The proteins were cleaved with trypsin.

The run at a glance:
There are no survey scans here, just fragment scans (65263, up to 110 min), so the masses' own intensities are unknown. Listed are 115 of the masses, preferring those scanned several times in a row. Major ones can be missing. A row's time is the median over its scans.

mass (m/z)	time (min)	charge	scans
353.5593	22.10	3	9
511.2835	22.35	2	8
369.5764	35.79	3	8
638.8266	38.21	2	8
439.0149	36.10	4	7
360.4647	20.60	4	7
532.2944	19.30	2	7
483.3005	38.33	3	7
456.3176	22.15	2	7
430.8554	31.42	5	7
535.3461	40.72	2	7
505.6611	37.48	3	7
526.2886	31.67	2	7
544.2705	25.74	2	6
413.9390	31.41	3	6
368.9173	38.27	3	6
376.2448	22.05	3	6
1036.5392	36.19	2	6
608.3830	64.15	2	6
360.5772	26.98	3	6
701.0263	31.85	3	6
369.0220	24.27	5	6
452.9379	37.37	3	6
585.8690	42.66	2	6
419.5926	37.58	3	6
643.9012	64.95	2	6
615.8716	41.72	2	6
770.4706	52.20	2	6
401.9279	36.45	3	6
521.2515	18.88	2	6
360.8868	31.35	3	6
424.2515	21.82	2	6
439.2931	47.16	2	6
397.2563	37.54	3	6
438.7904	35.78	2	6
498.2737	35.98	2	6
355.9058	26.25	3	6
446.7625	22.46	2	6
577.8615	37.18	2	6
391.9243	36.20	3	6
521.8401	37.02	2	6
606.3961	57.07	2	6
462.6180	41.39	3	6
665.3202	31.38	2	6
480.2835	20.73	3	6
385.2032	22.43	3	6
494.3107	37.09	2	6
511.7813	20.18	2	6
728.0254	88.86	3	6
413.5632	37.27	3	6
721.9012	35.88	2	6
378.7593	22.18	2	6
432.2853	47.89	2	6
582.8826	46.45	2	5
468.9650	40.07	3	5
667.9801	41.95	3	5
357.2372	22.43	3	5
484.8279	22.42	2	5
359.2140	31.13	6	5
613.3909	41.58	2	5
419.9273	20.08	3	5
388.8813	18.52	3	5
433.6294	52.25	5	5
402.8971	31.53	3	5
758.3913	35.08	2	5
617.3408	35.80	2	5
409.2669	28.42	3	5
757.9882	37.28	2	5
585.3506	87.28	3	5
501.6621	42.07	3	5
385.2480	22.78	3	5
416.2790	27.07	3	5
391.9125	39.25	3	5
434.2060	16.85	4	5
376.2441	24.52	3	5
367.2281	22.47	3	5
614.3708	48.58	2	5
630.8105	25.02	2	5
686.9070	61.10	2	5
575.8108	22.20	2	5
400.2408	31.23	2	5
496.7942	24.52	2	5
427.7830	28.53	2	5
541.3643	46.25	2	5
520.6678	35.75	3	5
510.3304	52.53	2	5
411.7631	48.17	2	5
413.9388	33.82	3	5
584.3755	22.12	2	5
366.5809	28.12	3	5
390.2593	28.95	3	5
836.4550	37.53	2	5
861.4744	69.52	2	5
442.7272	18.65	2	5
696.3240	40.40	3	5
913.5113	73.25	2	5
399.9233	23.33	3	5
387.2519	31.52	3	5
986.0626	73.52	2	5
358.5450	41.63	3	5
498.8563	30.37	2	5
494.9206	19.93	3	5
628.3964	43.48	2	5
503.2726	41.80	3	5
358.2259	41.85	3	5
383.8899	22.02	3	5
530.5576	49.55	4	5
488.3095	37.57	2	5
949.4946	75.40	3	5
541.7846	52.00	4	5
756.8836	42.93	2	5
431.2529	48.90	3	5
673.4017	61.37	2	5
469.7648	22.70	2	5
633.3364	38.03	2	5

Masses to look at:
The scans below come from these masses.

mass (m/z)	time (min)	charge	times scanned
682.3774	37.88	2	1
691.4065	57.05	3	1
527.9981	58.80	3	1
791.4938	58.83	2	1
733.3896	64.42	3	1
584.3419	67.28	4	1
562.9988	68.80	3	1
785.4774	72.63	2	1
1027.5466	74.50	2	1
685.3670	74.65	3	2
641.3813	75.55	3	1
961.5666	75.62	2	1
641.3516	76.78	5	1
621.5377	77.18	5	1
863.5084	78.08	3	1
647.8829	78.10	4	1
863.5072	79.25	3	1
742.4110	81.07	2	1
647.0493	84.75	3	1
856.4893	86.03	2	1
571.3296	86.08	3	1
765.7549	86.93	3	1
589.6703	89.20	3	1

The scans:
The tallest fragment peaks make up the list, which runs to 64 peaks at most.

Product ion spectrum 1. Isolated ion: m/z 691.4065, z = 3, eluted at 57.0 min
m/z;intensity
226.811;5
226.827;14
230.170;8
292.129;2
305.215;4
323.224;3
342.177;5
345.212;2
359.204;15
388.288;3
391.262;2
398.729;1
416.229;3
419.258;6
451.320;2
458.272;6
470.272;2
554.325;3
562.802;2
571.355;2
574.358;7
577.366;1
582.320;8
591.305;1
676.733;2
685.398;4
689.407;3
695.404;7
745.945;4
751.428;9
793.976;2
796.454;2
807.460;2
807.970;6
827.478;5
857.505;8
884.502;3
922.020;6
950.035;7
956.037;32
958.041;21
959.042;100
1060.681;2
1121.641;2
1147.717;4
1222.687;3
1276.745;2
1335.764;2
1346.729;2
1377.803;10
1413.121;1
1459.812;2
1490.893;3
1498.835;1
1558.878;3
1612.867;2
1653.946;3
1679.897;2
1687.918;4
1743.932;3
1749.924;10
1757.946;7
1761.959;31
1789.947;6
Candidate peptides:
1. [TMTpro]-NYITESGK[TMTpro]IVPSR	firm, 99%
Fragment ions:
- intact tag, 305.22
- y3-NH3, 342.18
- y3, 359.20
- a1, 391.26
- b1, 419.26
- y4, 458.27
- a2, 554.33
- y5, 571.36
- y8²⁺, 574.36
- SGK[TMTpro] internal, 577.37
- b2, 582.32
- p-H2O³⁺, 685.40
- y10²⁺, 689.41
- b3, 695.40
- y11²⁺, 745.95
- b8²⁺, 751.43
- b4, 796.45
- b9²⁺, 807.97
- y12²⁺, 827.48
- b10²⁺, 857.51
- y7, 1060.68
- y8, 1147.72
- y9, 1276.75
- y10, 1377.80
- y11, 1490.89
- y12, 1653.95

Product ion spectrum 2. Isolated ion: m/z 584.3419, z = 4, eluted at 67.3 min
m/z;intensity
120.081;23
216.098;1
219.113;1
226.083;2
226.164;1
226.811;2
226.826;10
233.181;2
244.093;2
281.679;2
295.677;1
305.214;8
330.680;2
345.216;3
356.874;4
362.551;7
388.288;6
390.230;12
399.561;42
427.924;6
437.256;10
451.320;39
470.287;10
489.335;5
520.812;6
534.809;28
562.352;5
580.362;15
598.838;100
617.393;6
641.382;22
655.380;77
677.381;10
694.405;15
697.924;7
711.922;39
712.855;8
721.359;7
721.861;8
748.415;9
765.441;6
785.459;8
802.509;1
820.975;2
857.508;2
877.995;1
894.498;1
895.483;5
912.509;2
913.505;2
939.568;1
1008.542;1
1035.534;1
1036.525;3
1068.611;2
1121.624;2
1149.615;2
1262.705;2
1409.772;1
Candidate peptides:
1. [TMTpro]-IRDLHEQLLFANEK[TMTpro]	firm, 99%
Fragment ions:
- imm F, 120.08
- NE-CO internal, 216.10
- FA internal, 219.11
- NE-H2O internal, 226.08
- y1²⁺, 226.16
- NE internal, 244.09
- y2-H2O²⁺, 281.68
- intact tag, 305.21
- b3²⁺, 345.22
- b6³⁺, 356.87
- b7³⁺, 399.56
- b8³⁺, 437.26
- y1, 451.32
- b5²⁺, 470.29
- b6²⁺, 534.81
- y2-H2O, 562.35
- y2, 580.36
- b7²⁺, 598.84
- b8²⁺, 655.38
- y3-NH3, 677.38
- y3, 694.41
- b9²⁺, 711.92
- y4-NH3, 748.42
- y4, 765.44
- b10²⁺, 785.46
- b4, 802.51
- b11²⁺, 820.98
- b12²⁺, 878.00
- y5-H2O, 894.50
- y5-NH3, 895.48
- y5, 912.51
- y5+i, 913.51
- b5, 939.57
- b6, 1068.61

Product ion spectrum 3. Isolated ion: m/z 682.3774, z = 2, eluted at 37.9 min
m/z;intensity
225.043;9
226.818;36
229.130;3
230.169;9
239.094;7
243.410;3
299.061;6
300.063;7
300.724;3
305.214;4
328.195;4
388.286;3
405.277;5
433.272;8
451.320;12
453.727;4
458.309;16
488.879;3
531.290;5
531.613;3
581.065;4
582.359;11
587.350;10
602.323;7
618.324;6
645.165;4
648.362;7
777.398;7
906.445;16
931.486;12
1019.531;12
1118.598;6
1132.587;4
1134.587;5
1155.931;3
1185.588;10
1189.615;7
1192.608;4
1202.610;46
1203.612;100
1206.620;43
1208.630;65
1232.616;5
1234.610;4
Candidate peptides:
1. [TMTpro]-QSQEELVAR	firm, 99%
Fragment ions:
- y2-NH3, 229.13
- intact tag, 305.21
- y3-NH3, 328.20
- a1, 405.28
- b1, 433.27
- y4, 458.31
- y5, 587.35
- b3, 648.36
- b4, 777.40
- b5, 906.45
- y8, 931.49
- b6, 1019.53
- b7, 1118.60

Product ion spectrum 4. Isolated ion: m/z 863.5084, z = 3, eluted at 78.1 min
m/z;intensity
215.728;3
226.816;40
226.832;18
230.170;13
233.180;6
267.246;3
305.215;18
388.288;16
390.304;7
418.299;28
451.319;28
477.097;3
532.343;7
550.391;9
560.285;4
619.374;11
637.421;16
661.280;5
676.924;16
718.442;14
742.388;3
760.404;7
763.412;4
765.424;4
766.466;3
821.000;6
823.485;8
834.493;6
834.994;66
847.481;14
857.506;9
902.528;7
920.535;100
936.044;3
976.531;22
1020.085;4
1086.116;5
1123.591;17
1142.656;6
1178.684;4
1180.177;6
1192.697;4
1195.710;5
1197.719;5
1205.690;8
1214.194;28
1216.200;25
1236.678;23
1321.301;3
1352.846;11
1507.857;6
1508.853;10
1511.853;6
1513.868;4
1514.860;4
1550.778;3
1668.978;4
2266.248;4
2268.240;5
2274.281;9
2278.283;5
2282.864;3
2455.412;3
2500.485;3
Candidate peptides:
1. [TMTpro]-INSVEEFIK[TMTpro]PGQ[Deamidated]SVK[TMTpro]	firm, 99%
Fragment ions:
- intact tag, 305.22
- a1, 390.30
- b1, 418.30
- y1, 451.32
- b2, 532.34
- y2, 550.39
- b3, 619.37
- y3, 637.42
- y7²⁺, 676.92
- b4, 718.44
- y4, 766.47
- y5, 823.49
- b9²⁺, 834.99
- b5, 847.48
- p-H2O³⁺, 857.51
- y6-H2O, 902.53
- y6, 920.54
- y11²⁺, 936.04
- b6, 976.53
- b13²⁺, 1020.09
- y14²⁺, 1086.12
- b7, 1123.59
- b8, 1236.68
- y7, 1352.85
- b9, 1668.98

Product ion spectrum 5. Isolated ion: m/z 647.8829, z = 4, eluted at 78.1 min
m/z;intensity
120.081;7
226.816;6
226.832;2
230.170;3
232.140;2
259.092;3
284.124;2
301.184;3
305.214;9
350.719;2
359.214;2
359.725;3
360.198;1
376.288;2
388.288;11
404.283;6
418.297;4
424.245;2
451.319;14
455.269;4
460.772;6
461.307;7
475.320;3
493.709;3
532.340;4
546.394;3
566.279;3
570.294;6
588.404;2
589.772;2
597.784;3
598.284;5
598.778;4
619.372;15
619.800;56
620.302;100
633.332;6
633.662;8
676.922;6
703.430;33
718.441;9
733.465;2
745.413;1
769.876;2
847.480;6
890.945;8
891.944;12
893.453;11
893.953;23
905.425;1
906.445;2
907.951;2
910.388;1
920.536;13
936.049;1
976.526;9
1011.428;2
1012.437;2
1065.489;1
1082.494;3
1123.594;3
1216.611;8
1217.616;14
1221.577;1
Same neutral mass as scan 4, in a different charge state and at about the same time. The peaks in common include that scan's b4, b5, b6, b7, y1, y6, y7²⁺ and y11²⁺.
Candidate peptides:
1. [TMTpro]-INSVEEFIK[TMTpro]PGQ[Deamidated]SVK[TMTpro]	good, 90%
Fragment ions:
- imm F, 120.08
- intact tag, 305.21
- b1, 418.30
- y1, 451.32
- y6²⁺, 460.77
- b2, 532.34
- b3, 619.37
- y7²⁺, 676.92
- b4, 718.44
- y8²⁺, 733.47
- b5, 847.48
- y6, 920.54
- y11²⁺, 936.05
- b6, 976.53
- b7, 1123.59

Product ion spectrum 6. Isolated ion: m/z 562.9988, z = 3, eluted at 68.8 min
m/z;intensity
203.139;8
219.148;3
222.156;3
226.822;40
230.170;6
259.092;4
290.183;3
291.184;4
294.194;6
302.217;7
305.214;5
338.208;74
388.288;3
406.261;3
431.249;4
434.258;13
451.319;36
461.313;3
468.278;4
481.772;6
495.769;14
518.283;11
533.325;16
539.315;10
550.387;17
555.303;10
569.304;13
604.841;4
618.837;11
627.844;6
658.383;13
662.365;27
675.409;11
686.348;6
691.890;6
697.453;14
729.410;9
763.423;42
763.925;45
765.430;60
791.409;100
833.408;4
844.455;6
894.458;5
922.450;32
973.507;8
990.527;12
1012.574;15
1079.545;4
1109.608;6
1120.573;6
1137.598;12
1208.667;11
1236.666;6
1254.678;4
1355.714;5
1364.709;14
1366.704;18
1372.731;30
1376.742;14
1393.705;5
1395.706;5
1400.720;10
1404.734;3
Candidate peptides:
1. [TMTpro]-RVDWEFVK[TMTpro]	firm, 99%
Fragment ions:
- intact tag, 305.21
- b3²⁺, 338.21
- b4²⁺, 431.25
- y1, 451.32
- b1, 461.31
- b5²⁺, 495.77
- y2, 550.39
- y6-H2O²⁺, 555.30
- b6²⁺, 569.30
- b7²⁺, 618.84
- b3-NH3, 658.38
- b3, 675.41
- y3, 697.45
- b4-NH3, 844.46
- b5-NH3, 973.51
- b5, 990.53
- y5, 1012.57
- a6, 1109.61
- b6-NH3, 1120.57
- b6, 1137.60
- y7-H2O, 1208.67
- b7, 1236.67

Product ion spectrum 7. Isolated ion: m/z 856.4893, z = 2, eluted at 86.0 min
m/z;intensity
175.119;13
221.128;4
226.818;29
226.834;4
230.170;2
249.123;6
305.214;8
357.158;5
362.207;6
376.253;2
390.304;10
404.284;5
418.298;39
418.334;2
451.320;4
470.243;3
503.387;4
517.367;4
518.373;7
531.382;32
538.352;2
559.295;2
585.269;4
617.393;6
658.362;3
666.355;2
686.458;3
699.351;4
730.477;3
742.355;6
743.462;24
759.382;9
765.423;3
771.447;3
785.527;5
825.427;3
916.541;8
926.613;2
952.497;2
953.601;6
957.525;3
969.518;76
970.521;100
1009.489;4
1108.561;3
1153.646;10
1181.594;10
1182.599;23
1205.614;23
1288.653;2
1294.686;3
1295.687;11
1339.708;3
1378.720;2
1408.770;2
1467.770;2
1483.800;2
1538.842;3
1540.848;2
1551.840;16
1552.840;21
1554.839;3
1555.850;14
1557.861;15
Candidate peptides:
1. [TMTpro]-LLPDPIPGMAIDR	good, 90%
Fragment ions:
- y1, 175.12
- intact tag, 305.21
- PGMA internal, 357.16
- a1, 390.30
- b1, 418.30
- PGMAI internal, 470.24
- a2, 503.39
- b2, 531.38
- PGMAID internal, 585.27
- y7-NH3, 742.36
- b4, 743.46
- y7, 759.38
- y9-NH3, 952.50
- b6, 953.60
- y9, 969.52
- y11, 1181.59
- y12, 1294.69
Likely co-fragmented peptide: [TMTpro]-ALQIGEWQGEPVWLVQQQR, 3+, precursor 857.13. Ions: y4 559.30, b3 617.39, y5 658.36, b4 730.48, y6 771.45, b6 916.54, y7 957.53, y9 1153.65, y11 1339.71, y12 1467.77

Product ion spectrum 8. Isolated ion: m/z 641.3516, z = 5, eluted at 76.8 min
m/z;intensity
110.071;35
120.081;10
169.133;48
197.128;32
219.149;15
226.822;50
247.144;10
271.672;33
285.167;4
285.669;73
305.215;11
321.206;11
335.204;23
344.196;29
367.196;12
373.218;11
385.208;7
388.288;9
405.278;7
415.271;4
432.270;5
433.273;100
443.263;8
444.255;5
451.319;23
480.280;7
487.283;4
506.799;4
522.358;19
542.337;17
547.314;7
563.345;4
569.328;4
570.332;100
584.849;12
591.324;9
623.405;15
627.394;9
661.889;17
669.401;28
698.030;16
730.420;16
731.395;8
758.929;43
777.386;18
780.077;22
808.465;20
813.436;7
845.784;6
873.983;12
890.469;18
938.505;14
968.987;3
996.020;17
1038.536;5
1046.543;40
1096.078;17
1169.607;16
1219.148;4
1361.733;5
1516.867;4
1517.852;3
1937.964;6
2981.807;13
Candidate peptides:
1. [TMTpro]-QHVPVFVTDEMVGHK[TMTpro]LGEFAPTR	firm, 99%
Fragment ions:
- imm H, 110.07
- imm F, 120.08
- VP-CO internal, 169.13
- VP internal, 197.13
- VF-CO internal, 219.15
- VF internal, 247.14
- b2²⁺, 285.67
- intact tag, 305.22
- b3²⁺, 335.20
- PVF internal, 344.20
- y3, 373.22
- a1, 405.28
- b1, 433.27
- VPVF internal, 443.26
- y4, 444.26
- y10³⁺, 487.28
- b6²⁺, 506.80
- a2, 542.34
- b2, 570.33
- y5, 591.32
- y9²⁺, 661.89
- b3, 669.40
- y16³⁺, 698.03
- y10²⁺, 730.42
- y11²⁺, 758.93
- y7, 777.39
- y18³⁺, 780.08
- y12²⁺, 808.47
- y13²⁺, 873.98
- y8, 890.47
- y14²⁺, 938.51
- y15²⁺, 996.02
- y16²⁺, 1046.54
- y17²⁺, 1096.08
- y18²⁺, 1169.61
- y19²⁺, 1219.15
- y11, 1516.87

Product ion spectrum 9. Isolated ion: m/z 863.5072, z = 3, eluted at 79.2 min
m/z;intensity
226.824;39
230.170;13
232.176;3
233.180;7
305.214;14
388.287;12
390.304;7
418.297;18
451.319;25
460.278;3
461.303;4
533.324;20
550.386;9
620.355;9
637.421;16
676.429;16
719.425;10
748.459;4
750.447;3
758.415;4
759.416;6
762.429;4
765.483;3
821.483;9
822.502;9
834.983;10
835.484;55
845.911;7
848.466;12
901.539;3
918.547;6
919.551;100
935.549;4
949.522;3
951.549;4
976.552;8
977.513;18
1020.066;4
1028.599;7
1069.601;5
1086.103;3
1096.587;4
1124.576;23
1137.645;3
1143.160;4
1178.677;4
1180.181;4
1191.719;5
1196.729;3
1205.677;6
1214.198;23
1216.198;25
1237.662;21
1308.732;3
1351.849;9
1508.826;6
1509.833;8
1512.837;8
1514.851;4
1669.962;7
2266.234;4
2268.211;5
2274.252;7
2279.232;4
Same precursor as scan 4. A modification may sit on another residue here, which would move the fragments between the two sites. Recurring here: that scan's b1, b13²⁺, y1, y2, y3 and y14²⁺.
Candidate peptides:
1. [TMTpro]-IN[Deamidated]SVEEFIK[TMTpro]PGQSVK[TMTpro]	firm, 99%
Fragment ions:
- intact tag, 305.21
- a1, 390.30
- b1, 418.30
- y1, 451.32
- y6²⁺, 460.28
- b2, 533.32
- y2, 550.39
- b3, 620.36
- y3, 637.42
- y7²⁺, 676.43
- b4, 719.43
- y4, 765.48
- y5, 822.50
- b9²⁺, 835.48
- b5, 848.47
- y6-H2O, 901.54
- y6, 919.55
- y11²⁺, 935.55
- b12²⁺, 976.55
- b6, 977.51
- b13²⁺, 1020.07
- y13²⁺, 1028.60
- b14²⁺, 1069.60
- y14²⁺, 1086.10
- a7, 1096.59
- b7, 1124.58
- b8, 1237.66
- y7, 1351.85
- b9, 1669.96

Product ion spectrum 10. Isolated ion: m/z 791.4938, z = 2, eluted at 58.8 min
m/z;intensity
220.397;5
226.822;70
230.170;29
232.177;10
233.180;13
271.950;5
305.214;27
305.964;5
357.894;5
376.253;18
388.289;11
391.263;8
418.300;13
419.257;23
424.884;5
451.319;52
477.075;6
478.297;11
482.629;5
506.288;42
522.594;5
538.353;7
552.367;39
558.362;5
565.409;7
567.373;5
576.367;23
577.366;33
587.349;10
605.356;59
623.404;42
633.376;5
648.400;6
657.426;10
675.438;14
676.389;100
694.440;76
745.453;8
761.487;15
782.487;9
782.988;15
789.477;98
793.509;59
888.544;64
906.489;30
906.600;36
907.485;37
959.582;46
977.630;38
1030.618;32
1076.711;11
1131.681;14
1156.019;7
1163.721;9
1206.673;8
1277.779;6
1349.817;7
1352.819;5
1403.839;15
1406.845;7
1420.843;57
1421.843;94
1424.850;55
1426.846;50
Candidate peptides:
1. [TMTpro]-NSVAIVAATK[TMTpro]	firm, 99%
Fragment ions:
- intact tag, 305.21
- a1, 391.26
- b1, 419.26
- y1, 451.32
- a2, 478.30
- b2, 506.29
- y2, 552.37
- a3, 577.37
- b3-H2O, 587.35
- b3, 605.36
- y3, 623.40
- a4, 648.40
- b4, 676.39
- y4, 694.44
- a5, 761.49
- p-H2O²⁺, 782.49
- p-H2O²⁺+i, 782.99
- b5, 789.48
- y5, 793.51
- b6, 888.54
- y6, 906.60
- b7, 959.58
- y7, 977.63
- b8, 1030.62
- y9, 1163.72

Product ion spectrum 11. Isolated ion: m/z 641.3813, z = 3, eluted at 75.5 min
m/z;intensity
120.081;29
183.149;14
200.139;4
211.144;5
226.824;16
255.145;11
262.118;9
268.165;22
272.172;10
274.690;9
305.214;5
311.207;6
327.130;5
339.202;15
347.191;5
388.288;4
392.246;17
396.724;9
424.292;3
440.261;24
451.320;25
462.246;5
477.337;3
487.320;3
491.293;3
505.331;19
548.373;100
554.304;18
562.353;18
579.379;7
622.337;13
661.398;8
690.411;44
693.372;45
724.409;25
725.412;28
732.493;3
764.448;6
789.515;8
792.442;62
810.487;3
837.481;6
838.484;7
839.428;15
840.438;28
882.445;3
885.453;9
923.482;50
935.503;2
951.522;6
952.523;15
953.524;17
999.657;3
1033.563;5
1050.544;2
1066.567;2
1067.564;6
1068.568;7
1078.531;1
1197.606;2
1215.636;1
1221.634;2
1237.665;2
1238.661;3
Candidate peptides:
1. [TMTpro]-STEAVMPIGALPK[TMTpro]	firm, 99%
Fragment ions:
- PIG internal, 268.17
- y2²⁺, 274.69
- intact tag, 305.21
- PIGA internal, 339.20
- b1, 392.25
- y1, 451.32
- y2, 548.37
- b3, 622.34
- b4, 693.37
- y4, 732.49
- a5, 764.45
- y5, 789.52
- b5, 792.44
- b6, 923.48
- y7, 999.66

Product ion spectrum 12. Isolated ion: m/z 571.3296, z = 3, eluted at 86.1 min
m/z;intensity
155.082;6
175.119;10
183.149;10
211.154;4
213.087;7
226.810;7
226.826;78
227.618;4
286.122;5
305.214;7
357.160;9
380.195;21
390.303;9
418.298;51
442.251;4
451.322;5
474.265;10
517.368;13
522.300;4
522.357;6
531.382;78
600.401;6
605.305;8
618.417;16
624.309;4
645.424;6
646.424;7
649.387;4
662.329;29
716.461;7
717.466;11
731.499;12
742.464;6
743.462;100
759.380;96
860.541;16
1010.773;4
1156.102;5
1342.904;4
Same neutral mass as scan 7, in a different charge state and at about the same time. Shared peaks include scan 7's b1, b2, b4, y1 and y7.
Candidate peptides:
1. [TMTpro]-LLPDPIPGMAIDR	firm, 99%
Fragment ions:
- PG internal, 155.08
- y1, 175.12
- PD internal, 213.09
- PGM internal, 286.12
- intact tag, 305.21
- PGMA internal, 357.16
- y7²⁺, 380.20
- a1, 390.30
- b1, 418.30
- y4, 474.27
- b2, 531.38
- y5, 605.31
- y6, 662.33
- b4, 743.46
- y7, 759.38

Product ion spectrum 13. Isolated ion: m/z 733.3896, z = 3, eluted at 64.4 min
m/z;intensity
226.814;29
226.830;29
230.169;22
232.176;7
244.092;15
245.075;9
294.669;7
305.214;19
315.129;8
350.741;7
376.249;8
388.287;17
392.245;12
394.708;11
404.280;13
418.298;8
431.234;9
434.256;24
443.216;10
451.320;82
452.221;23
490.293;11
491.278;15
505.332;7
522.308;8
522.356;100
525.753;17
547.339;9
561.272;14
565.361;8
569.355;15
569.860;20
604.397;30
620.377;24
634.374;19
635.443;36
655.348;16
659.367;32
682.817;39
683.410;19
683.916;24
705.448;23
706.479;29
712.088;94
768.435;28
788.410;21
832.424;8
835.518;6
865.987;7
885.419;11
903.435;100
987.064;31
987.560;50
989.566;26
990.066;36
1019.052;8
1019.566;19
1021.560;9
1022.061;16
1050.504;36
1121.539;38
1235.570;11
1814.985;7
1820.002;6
Candidate peptides:
1. [TMTpro]-EGPAEDFANQEAIAK[TMTpro]	firm, 99%
Fragment ions:
- intact tag, 305.21
- b1, 434.26
- y1, 451.32
- b2, 491.28
- y2-NH3, 505.33
- y2, 522.36
- y3, 635.44
- b4, 659.37
- y4, 706.48
- b5, 788.41
- y5, 835.52
- b6-H2O, 885.42
- b6, 903.44
- b7, 1050.50
- b8, 1121.54

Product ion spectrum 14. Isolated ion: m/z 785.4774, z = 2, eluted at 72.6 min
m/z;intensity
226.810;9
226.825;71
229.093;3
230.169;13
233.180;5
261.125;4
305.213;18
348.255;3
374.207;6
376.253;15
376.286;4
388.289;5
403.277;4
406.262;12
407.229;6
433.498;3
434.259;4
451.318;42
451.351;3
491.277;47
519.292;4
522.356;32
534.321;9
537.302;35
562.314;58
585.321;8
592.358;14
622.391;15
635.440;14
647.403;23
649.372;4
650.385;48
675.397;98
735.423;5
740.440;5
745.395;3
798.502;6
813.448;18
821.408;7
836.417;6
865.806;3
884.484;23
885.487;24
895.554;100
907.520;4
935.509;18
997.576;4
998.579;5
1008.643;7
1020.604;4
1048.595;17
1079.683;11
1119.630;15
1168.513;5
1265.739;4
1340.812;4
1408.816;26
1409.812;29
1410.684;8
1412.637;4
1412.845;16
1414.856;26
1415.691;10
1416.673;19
Candidate peptides:
1. [TMTpro]-ADALPYLAK[TMTpro]	firm, 99%
Fragment ions:
- PY internal, 261.13
- intact tag, 305.21
- a1, 348.26
- LPY internal, 374.21
- b1, 376.25
- y1, 451.32
- b2, 491.28
- y2, 522.36
- a3, 534.32
- b3, 562.31
- y3, 635.44
- a4, 647.40
- b4, 675.40
- y4, 798.50
- y5, 895.55
- a6, 907.52
- b6, 935.51
- y6, 1008.64
- a7, 1020.60
- b7, 1048.60
- y7, 1079.68
- b8, 1119.63

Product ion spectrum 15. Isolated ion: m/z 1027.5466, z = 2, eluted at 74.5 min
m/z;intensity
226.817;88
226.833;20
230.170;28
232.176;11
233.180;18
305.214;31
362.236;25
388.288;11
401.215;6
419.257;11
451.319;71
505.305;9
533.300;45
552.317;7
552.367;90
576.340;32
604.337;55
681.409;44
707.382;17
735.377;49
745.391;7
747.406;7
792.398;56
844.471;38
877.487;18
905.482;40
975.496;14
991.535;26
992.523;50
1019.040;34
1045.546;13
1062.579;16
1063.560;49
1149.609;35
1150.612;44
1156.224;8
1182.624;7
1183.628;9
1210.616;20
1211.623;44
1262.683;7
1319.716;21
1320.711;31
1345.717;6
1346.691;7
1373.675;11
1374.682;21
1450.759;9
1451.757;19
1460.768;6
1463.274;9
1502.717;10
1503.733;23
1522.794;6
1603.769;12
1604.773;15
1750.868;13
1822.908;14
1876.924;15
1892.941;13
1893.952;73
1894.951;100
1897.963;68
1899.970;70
Candidate peptides:
1. [TMTpro]-GGNAMGLSAFYETK[TMTpro]	firm, 99%
Fragment ions:
- intact tag, 305.21
- b1, 362.24
- b2, 419.26
- y1, 451.32
- a3, 505.31
- b3, 533.30
- y2, 552.37
- a4, 576.34
- b4, 604.34
- y3, 681.41
- a5, 707.38
- b5, 735.38
- b6, 792.40
- y4, 844.47
- a7, 877.49
- b7, 905.48
- b8-NH3, 975.50
- y5, 991.54
- b8, 992.52
- p-NH3²⁺, 1019.04
- b9-H2O, 1045.55
- y6, 1062.58
- b9, 1063.56
- y7, 1149.61
- y7+i, 1150.61
- a10, 1182.62
- a10+i, 1183.63
- b10, 1210.62
- y8, 1262.68
- y9, 1319.72
- y9+i, 1320.71
- b11, 1373.68
- y10, 1450.76
- b12, 1502.72
- b13, 1603.77
- b13+i, 1604.77

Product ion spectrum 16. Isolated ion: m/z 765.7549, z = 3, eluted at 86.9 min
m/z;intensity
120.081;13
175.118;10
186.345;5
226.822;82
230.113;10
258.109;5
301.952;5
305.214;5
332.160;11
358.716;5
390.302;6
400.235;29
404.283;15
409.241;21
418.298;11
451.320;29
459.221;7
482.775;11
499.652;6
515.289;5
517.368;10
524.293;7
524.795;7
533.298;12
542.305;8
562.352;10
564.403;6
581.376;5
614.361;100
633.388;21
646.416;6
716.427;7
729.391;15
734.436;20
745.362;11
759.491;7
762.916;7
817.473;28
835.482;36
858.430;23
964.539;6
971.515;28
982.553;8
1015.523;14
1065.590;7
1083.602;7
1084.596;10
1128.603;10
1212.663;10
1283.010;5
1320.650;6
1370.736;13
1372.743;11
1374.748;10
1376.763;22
Candidate peptides:
1. [TMTpro]-IGSATTFTQLIEDPITQR	firm, 99%
Fragment ions:
- imm F, 120.08
- y1, 175.12
- TQ internal, 230.11
- intact tag, 305.21
- a1, 390.30
- b1, 418.30
- b3, 562.35
- y5, 614.36
- b4, 633.39
- b5-H2O, 716.43
- y6, 729.39
- b5, 734.44
- b6-H2O, 817.47
- b6, 835.48
- y7, 858.43
- b7-H2O, 964.54
- y8, 971.52
- b7, 982.55
- b8-H2O, 1065.59
- b8, 1083.60
- y9, 1084.60
- y10, 1212.66

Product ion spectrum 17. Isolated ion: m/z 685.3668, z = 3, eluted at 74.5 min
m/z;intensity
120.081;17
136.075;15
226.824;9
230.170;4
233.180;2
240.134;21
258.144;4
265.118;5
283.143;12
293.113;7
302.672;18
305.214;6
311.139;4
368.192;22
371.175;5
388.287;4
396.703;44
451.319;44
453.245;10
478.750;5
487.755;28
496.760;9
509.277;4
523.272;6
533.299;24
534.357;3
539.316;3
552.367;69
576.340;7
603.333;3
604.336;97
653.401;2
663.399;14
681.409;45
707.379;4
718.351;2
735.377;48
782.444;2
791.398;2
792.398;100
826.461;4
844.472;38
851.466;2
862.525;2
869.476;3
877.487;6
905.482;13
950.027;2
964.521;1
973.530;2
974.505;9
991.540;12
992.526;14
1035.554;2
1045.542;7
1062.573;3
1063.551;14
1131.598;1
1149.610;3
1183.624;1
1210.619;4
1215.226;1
The same neutral mass as scan 15, in a different charge state and at about the same time. The peaks in common include that scan's b10, y1, y2, y3, y4, y5, y6 and y7.
Candidate peptides:
1. [TMTpro]-GGNAMGLSAFYETK[TMTpro]	firm, 99%
Fragment ions:
- imm F, 120.08
- imm Y, 136.08
- GLS-H2O internal, 240.13
- GLS internal, 258.14
- YE-CO internal, 265.12
- FY-CO internal, 283.14
- YE internal, 293.11
- intact tag, 305.21
- FY internal, 311.14
- y1, 451.32
- b3, 533.30
- y2-H2O, 534.36
- y2, 552.37
- a4, 576.34
- b4, 604.34
- y3-H2O, 663.40
- y3, 681.41
- a5, 707.38
- b5-NH3, 718.35
- b5, 735.38
- b6, 792.40
- y4-H2O, 826.46
- y4, 844.47
- a7, 877.49
- b7, 905.48
- y5-H2O, 973.53
- b8-H2O, 974.51
- y5, 991.54
- a9, 1035.55
- b9-H2O, 1045.54
- y6, 1062.57
- b9, 1063.55
- y7-H2O, 1131.60
- y7, 1149.61
- b10, 1210.62

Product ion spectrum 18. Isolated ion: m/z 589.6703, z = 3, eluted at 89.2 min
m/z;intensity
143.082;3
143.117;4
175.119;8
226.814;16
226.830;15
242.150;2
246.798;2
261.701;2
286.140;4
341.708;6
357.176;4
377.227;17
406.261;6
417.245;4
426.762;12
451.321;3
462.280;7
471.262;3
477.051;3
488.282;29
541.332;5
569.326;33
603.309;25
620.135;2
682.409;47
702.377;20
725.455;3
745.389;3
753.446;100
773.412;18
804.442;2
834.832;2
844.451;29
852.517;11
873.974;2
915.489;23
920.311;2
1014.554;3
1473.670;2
Candidate peptides:
1. [TMTpro]-TYLAVAAAVDALER	firm, 99%
Fragment ions:
- AA internal, 143.08
- y1, 175.12
- AVA internal, 242.15
- AVD internal, 286.14
- AAVD internal, 357.18
- b1, 406.26
- y3, 417.25
- y4, 488.28
- a2, 541.33
- b2, 569.33
- y5, 603.31
- b3, 682.41
- y6, 702.38
- a4, 725.46
- b4, 753.45
- y7, 773.41
- y8, 844.45
- b5, 852.52
- y9, 915.49
- y10, 1014.55

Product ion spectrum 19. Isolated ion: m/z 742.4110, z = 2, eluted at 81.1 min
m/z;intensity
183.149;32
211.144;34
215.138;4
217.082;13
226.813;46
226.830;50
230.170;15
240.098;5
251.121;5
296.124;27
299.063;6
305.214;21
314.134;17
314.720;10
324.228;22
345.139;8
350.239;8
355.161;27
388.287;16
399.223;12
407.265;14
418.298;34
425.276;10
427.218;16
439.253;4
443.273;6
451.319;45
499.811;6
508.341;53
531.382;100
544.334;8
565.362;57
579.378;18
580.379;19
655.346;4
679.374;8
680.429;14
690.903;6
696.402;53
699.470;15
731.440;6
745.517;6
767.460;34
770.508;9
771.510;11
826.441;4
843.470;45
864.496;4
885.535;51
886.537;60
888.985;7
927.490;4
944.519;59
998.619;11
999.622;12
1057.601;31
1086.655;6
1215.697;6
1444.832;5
Candidate peptides:
1. DTPILTFMNK[TMTpro]	firm, 99%
Fragment ions:
- b2, 217.08
- b3-H2O, 296.12
- intact tag, 305.21
- b3, 314.13
- PIL internal, 324.23
- a4, 399.22
- TPIL internal, 425.28
- b4, 427.22
- y1, 451.32
- y2, 565.36
- y3-NH3, 679.37
- y3, 696.40
- y4-NH3, 826.44
- y4, 843.47
- y5-NH3, 927.49
- y5, 944.52
- y6, 1057.60

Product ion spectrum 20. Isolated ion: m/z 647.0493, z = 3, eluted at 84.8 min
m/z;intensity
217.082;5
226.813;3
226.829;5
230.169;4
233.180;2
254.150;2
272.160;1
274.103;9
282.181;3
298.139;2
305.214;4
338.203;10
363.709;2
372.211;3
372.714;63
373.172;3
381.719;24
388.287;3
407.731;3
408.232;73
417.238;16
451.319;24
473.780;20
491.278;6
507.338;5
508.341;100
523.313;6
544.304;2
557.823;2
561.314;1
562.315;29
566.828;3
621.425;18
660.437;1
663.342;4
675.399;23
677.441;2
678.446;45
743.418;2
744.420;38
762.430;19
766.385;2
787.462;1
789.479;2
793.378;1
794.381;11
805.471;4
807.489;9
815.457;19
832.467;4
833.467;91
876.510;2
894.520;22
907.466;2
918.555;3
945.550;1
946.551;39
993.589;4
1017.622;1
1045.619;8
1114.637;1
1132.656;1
Candidate peptides:
1. [TMTpro]-GEALSALVSEGLGK[TMTpro]	firm, 99%
Fragment ions:
- SE internal, 217.08
- ALS-H2O internal, 254.15
- ALS internal, 272.16
- SEG internal, 274.10
- intact tag, 305.21
- VSEG internal, 373.17
- y1, 451.32
- b2, 491.28
- y2, 508.34
- b3-H2O, 544.30
- b3, 562.32
- y3, 621.43
- y4-H2O, 660.44
- b4, 675.40
- y4, 678.45
- b5-H2O, 744.42
- b5, 762.43
- y5-H2O, 789.48
- a6, 805.47
- y5, 807.49
- b6-H2O, 815.46
- b6, 833.47
- y6-H2O, 876.51
- y6, 894.52
- a7, 918.56
- b7, 946.55
- y7, 993.59
- a8, 1017.62
- b8, 1045.62
- b9-H2O, 1114.64
- b9, 1132.66

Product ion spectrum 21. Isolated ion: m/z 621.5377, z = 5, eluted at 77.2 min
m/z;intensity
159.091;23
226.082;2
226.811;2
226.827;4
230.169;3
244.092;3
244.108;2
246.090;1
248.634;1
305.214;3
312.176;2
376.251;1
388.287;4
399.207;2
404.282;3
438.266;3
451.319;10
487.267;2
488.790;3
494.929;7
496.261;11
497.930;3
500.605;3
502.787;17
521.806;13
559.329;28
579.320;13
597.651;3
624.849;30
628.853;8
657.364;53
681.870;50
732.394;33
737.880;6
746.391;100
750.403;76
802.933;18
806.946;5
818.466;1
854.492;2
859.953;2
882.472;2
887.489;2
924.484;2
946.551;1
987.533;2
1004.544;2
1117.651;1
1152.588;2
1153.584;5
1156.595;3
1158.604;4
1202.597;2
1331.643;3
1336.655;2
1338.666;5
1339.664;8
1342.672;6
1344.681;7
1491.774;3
Candidate peptides:
1. [TMTpro]-VLSRDEIMNEIWGVDK[TMTpro]NPSHR	firm, 99%
Fragment ions:
- imm W, 159.09
- NE-H2O internal, 226.08
- NE internal, 244.09
- WG internal, 244.11
- MN internal, 246.09
- y4²⁺, 248.63
- intact tag, 305.21
- y2, 312.18
- y3, 399.21
- b1, 404.28
- b5²⁺, 438.27
- y4, 496.26
- y10³⁺, 500.61
- b6²⁺, 502.79
- y6²⁺, 521.81
- b7²⁺, 559.33
- y7²⁺, 579.32
- b8²⁺, 624.85
- y8²⁺, 628.85
- y9²⁺, 657.36
- b9²⁺, 681.87
- b10-NH3²⁺, 737.88
- b10²⁺, 746.39
- y10²⁺, 750.40
- b11²⁺, 802.93
- y11²⁺, 806.95
- b13²⁺, 924.48
- b6-NH3, 987.53
- b7, 1117.65
- b10, 1491.77

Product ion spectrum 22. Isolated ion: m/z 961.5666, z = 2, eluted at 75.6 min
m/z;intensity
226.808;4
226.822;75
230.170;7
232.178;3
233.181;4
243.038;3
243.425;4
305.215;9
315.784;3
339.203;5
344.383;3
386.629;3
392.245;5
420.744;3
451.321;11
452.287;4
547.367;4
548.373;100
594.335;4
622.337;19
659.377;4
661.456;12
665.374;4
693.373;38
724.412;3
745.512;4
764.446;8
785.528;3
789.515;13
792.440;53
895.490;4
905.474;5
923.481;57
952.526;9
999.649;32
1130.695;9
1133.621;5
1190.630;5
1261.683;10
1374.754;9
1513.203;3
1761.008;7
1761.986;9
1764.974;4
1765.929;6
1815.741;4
The same neutral mass as scan 11, in a different charge state and at about the same time. Shared peaks include scan 11's b3, b4, b5, b6, y1, y2, y5 and y7.
Candidate peptides:
1. [TMTpro]-STEAVMPIGALPK[TMTpro]	firm, 99%
Fragment ions:
- intact tag, 305.22
- PIGA internal, 339.20
- b1, 392.25
- y1, 451.32
- PIGAL internal, 452.29
- y2, 548.37
- a3, 594.34
- b3, 622.34
- y3, 661.46
- a4, 665.37
- b4, 693.37
- a5, 764.45
- y5, 789.52
- b5, 792.44
- a6, 895.49
- b6-H2O, 905.47
- b6, 923.48
- y7, 999.65
- y8, 1130.70
- b8, 1133.62
- b9, 1190.63
- b10, 1261.68
- b11, 1374.75

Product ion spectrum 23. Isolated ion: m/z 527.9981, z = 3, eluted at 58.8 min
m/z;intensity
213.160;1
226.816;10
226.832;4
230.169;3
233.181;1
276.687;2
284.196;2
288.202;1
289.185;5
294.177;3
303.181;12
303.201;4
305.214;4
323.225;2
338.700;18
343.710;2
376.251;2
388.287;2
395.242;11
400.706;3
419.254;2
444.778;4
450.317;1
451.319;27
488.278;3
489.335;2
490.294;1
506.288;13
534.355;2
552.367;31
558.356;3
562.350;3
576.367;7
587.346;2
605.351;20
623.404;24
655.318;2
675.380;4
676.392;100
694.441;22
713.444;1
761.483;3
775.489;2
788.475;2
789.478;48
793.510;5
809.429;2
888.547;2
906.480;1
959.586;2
The same neutral mass as scan 10, in a different charge state and at about the same time. The peaks in common include that scan's b5, b6, b7, y1, y2, y3, y4 and y5.
Candidate peptides:
1. [TMTpro]-NSVAIVAATK[TMTpro]	firm, 99%
Fragment ions:
- IV internal, 213.16
- y2²⁺, 276.69
- VAI internal, 284.20
- y3-H2O²⁺, 303.20
- intact tag, 305.21
- b1, 419.25
- y1, 451.32
- b2-H2O, 488.28
- b2, 506.29
- y2-H2O, 534.36
- y2, 552.37
- b3-H2O, 587.35
- b3, 605.35
- y3, 623.40
- b4, 676.39
- y4, 694.44
- a5, 761.48
- b5, 789.48
- y5, 793.51
- b6, 888.55
- b7, 959.59

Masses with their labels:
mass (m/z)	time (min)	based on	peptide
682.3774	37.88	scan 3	[TMTpro]-QSQEELVAR
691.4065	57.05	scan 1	[TMTpro]-NYITESGK[TMTpro]IVPSR
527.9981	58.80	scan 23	[TMTpro]-NSVAIVAATK[TMTpro]
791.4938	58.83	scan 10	[TMTpro]-NSVAIVAATK[TMTpro]
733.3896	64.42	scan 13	[TMTpro]-EGPAEDFANQEAIAK[TMTpro]
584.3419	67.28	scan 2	[TMTpro]-IRDLHEQLLFANEK[TMTpro]
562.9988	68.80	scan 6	[TMTpro]-RVDWEFVK[TMTpro]
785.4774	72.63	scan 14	[TMTpro]-ADALPYLAK[TMTpro]
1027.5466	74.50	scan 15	[TMTpro]-GGNAMGLSAFYETK[TMTpro]
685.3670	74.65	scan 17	[TMTpro]-GGNAMGLSAFYETK[TMTpro]
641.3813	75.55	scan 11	[TMTpro]-STEAVMPIGALPK[TMTpro]
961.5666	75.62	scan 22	[TMTpro]-STEAVMPIGALPK[TMTpro]
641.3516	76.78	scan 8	[TMTpro]-QHVPVFVTDEMVGHK[TMTpro]LGEFAPTR
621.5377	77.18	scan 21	[TMTpro]-VLSRDEIMNEIWGVDK[TMTpro]NPSHR
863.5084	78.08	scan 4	[TMTpro]-INSVEEFIK[TMTpro]PGQ[Deamidated]SVK[TMTpro]
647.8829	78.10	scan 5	[TMTpro]-INSVEEFIK[TMTpro]PGQ[Deamidated]SVK[TMTpro]
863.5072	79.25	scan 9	[TMTpro]-IN[Deamidated]SVEEFIK[TMTpro]PGQSVK[TMTpro]
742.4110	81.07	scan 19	DTPILTFMNK[TMTpro]
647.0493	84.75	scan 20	[TMTpro]-GEALSALVSEGLGK[TMTpro]
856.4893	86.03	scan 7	[TMTpro]-LLPDPIPGMAIDR
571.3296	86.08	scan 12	[TMTpro]-LLPDPIPGMAIDR
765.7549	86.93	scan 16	[TMTpro]-IGSATTFTQLIEDPITQR
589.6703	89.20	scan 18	[TMTpro]-TYLAVAAAVDALER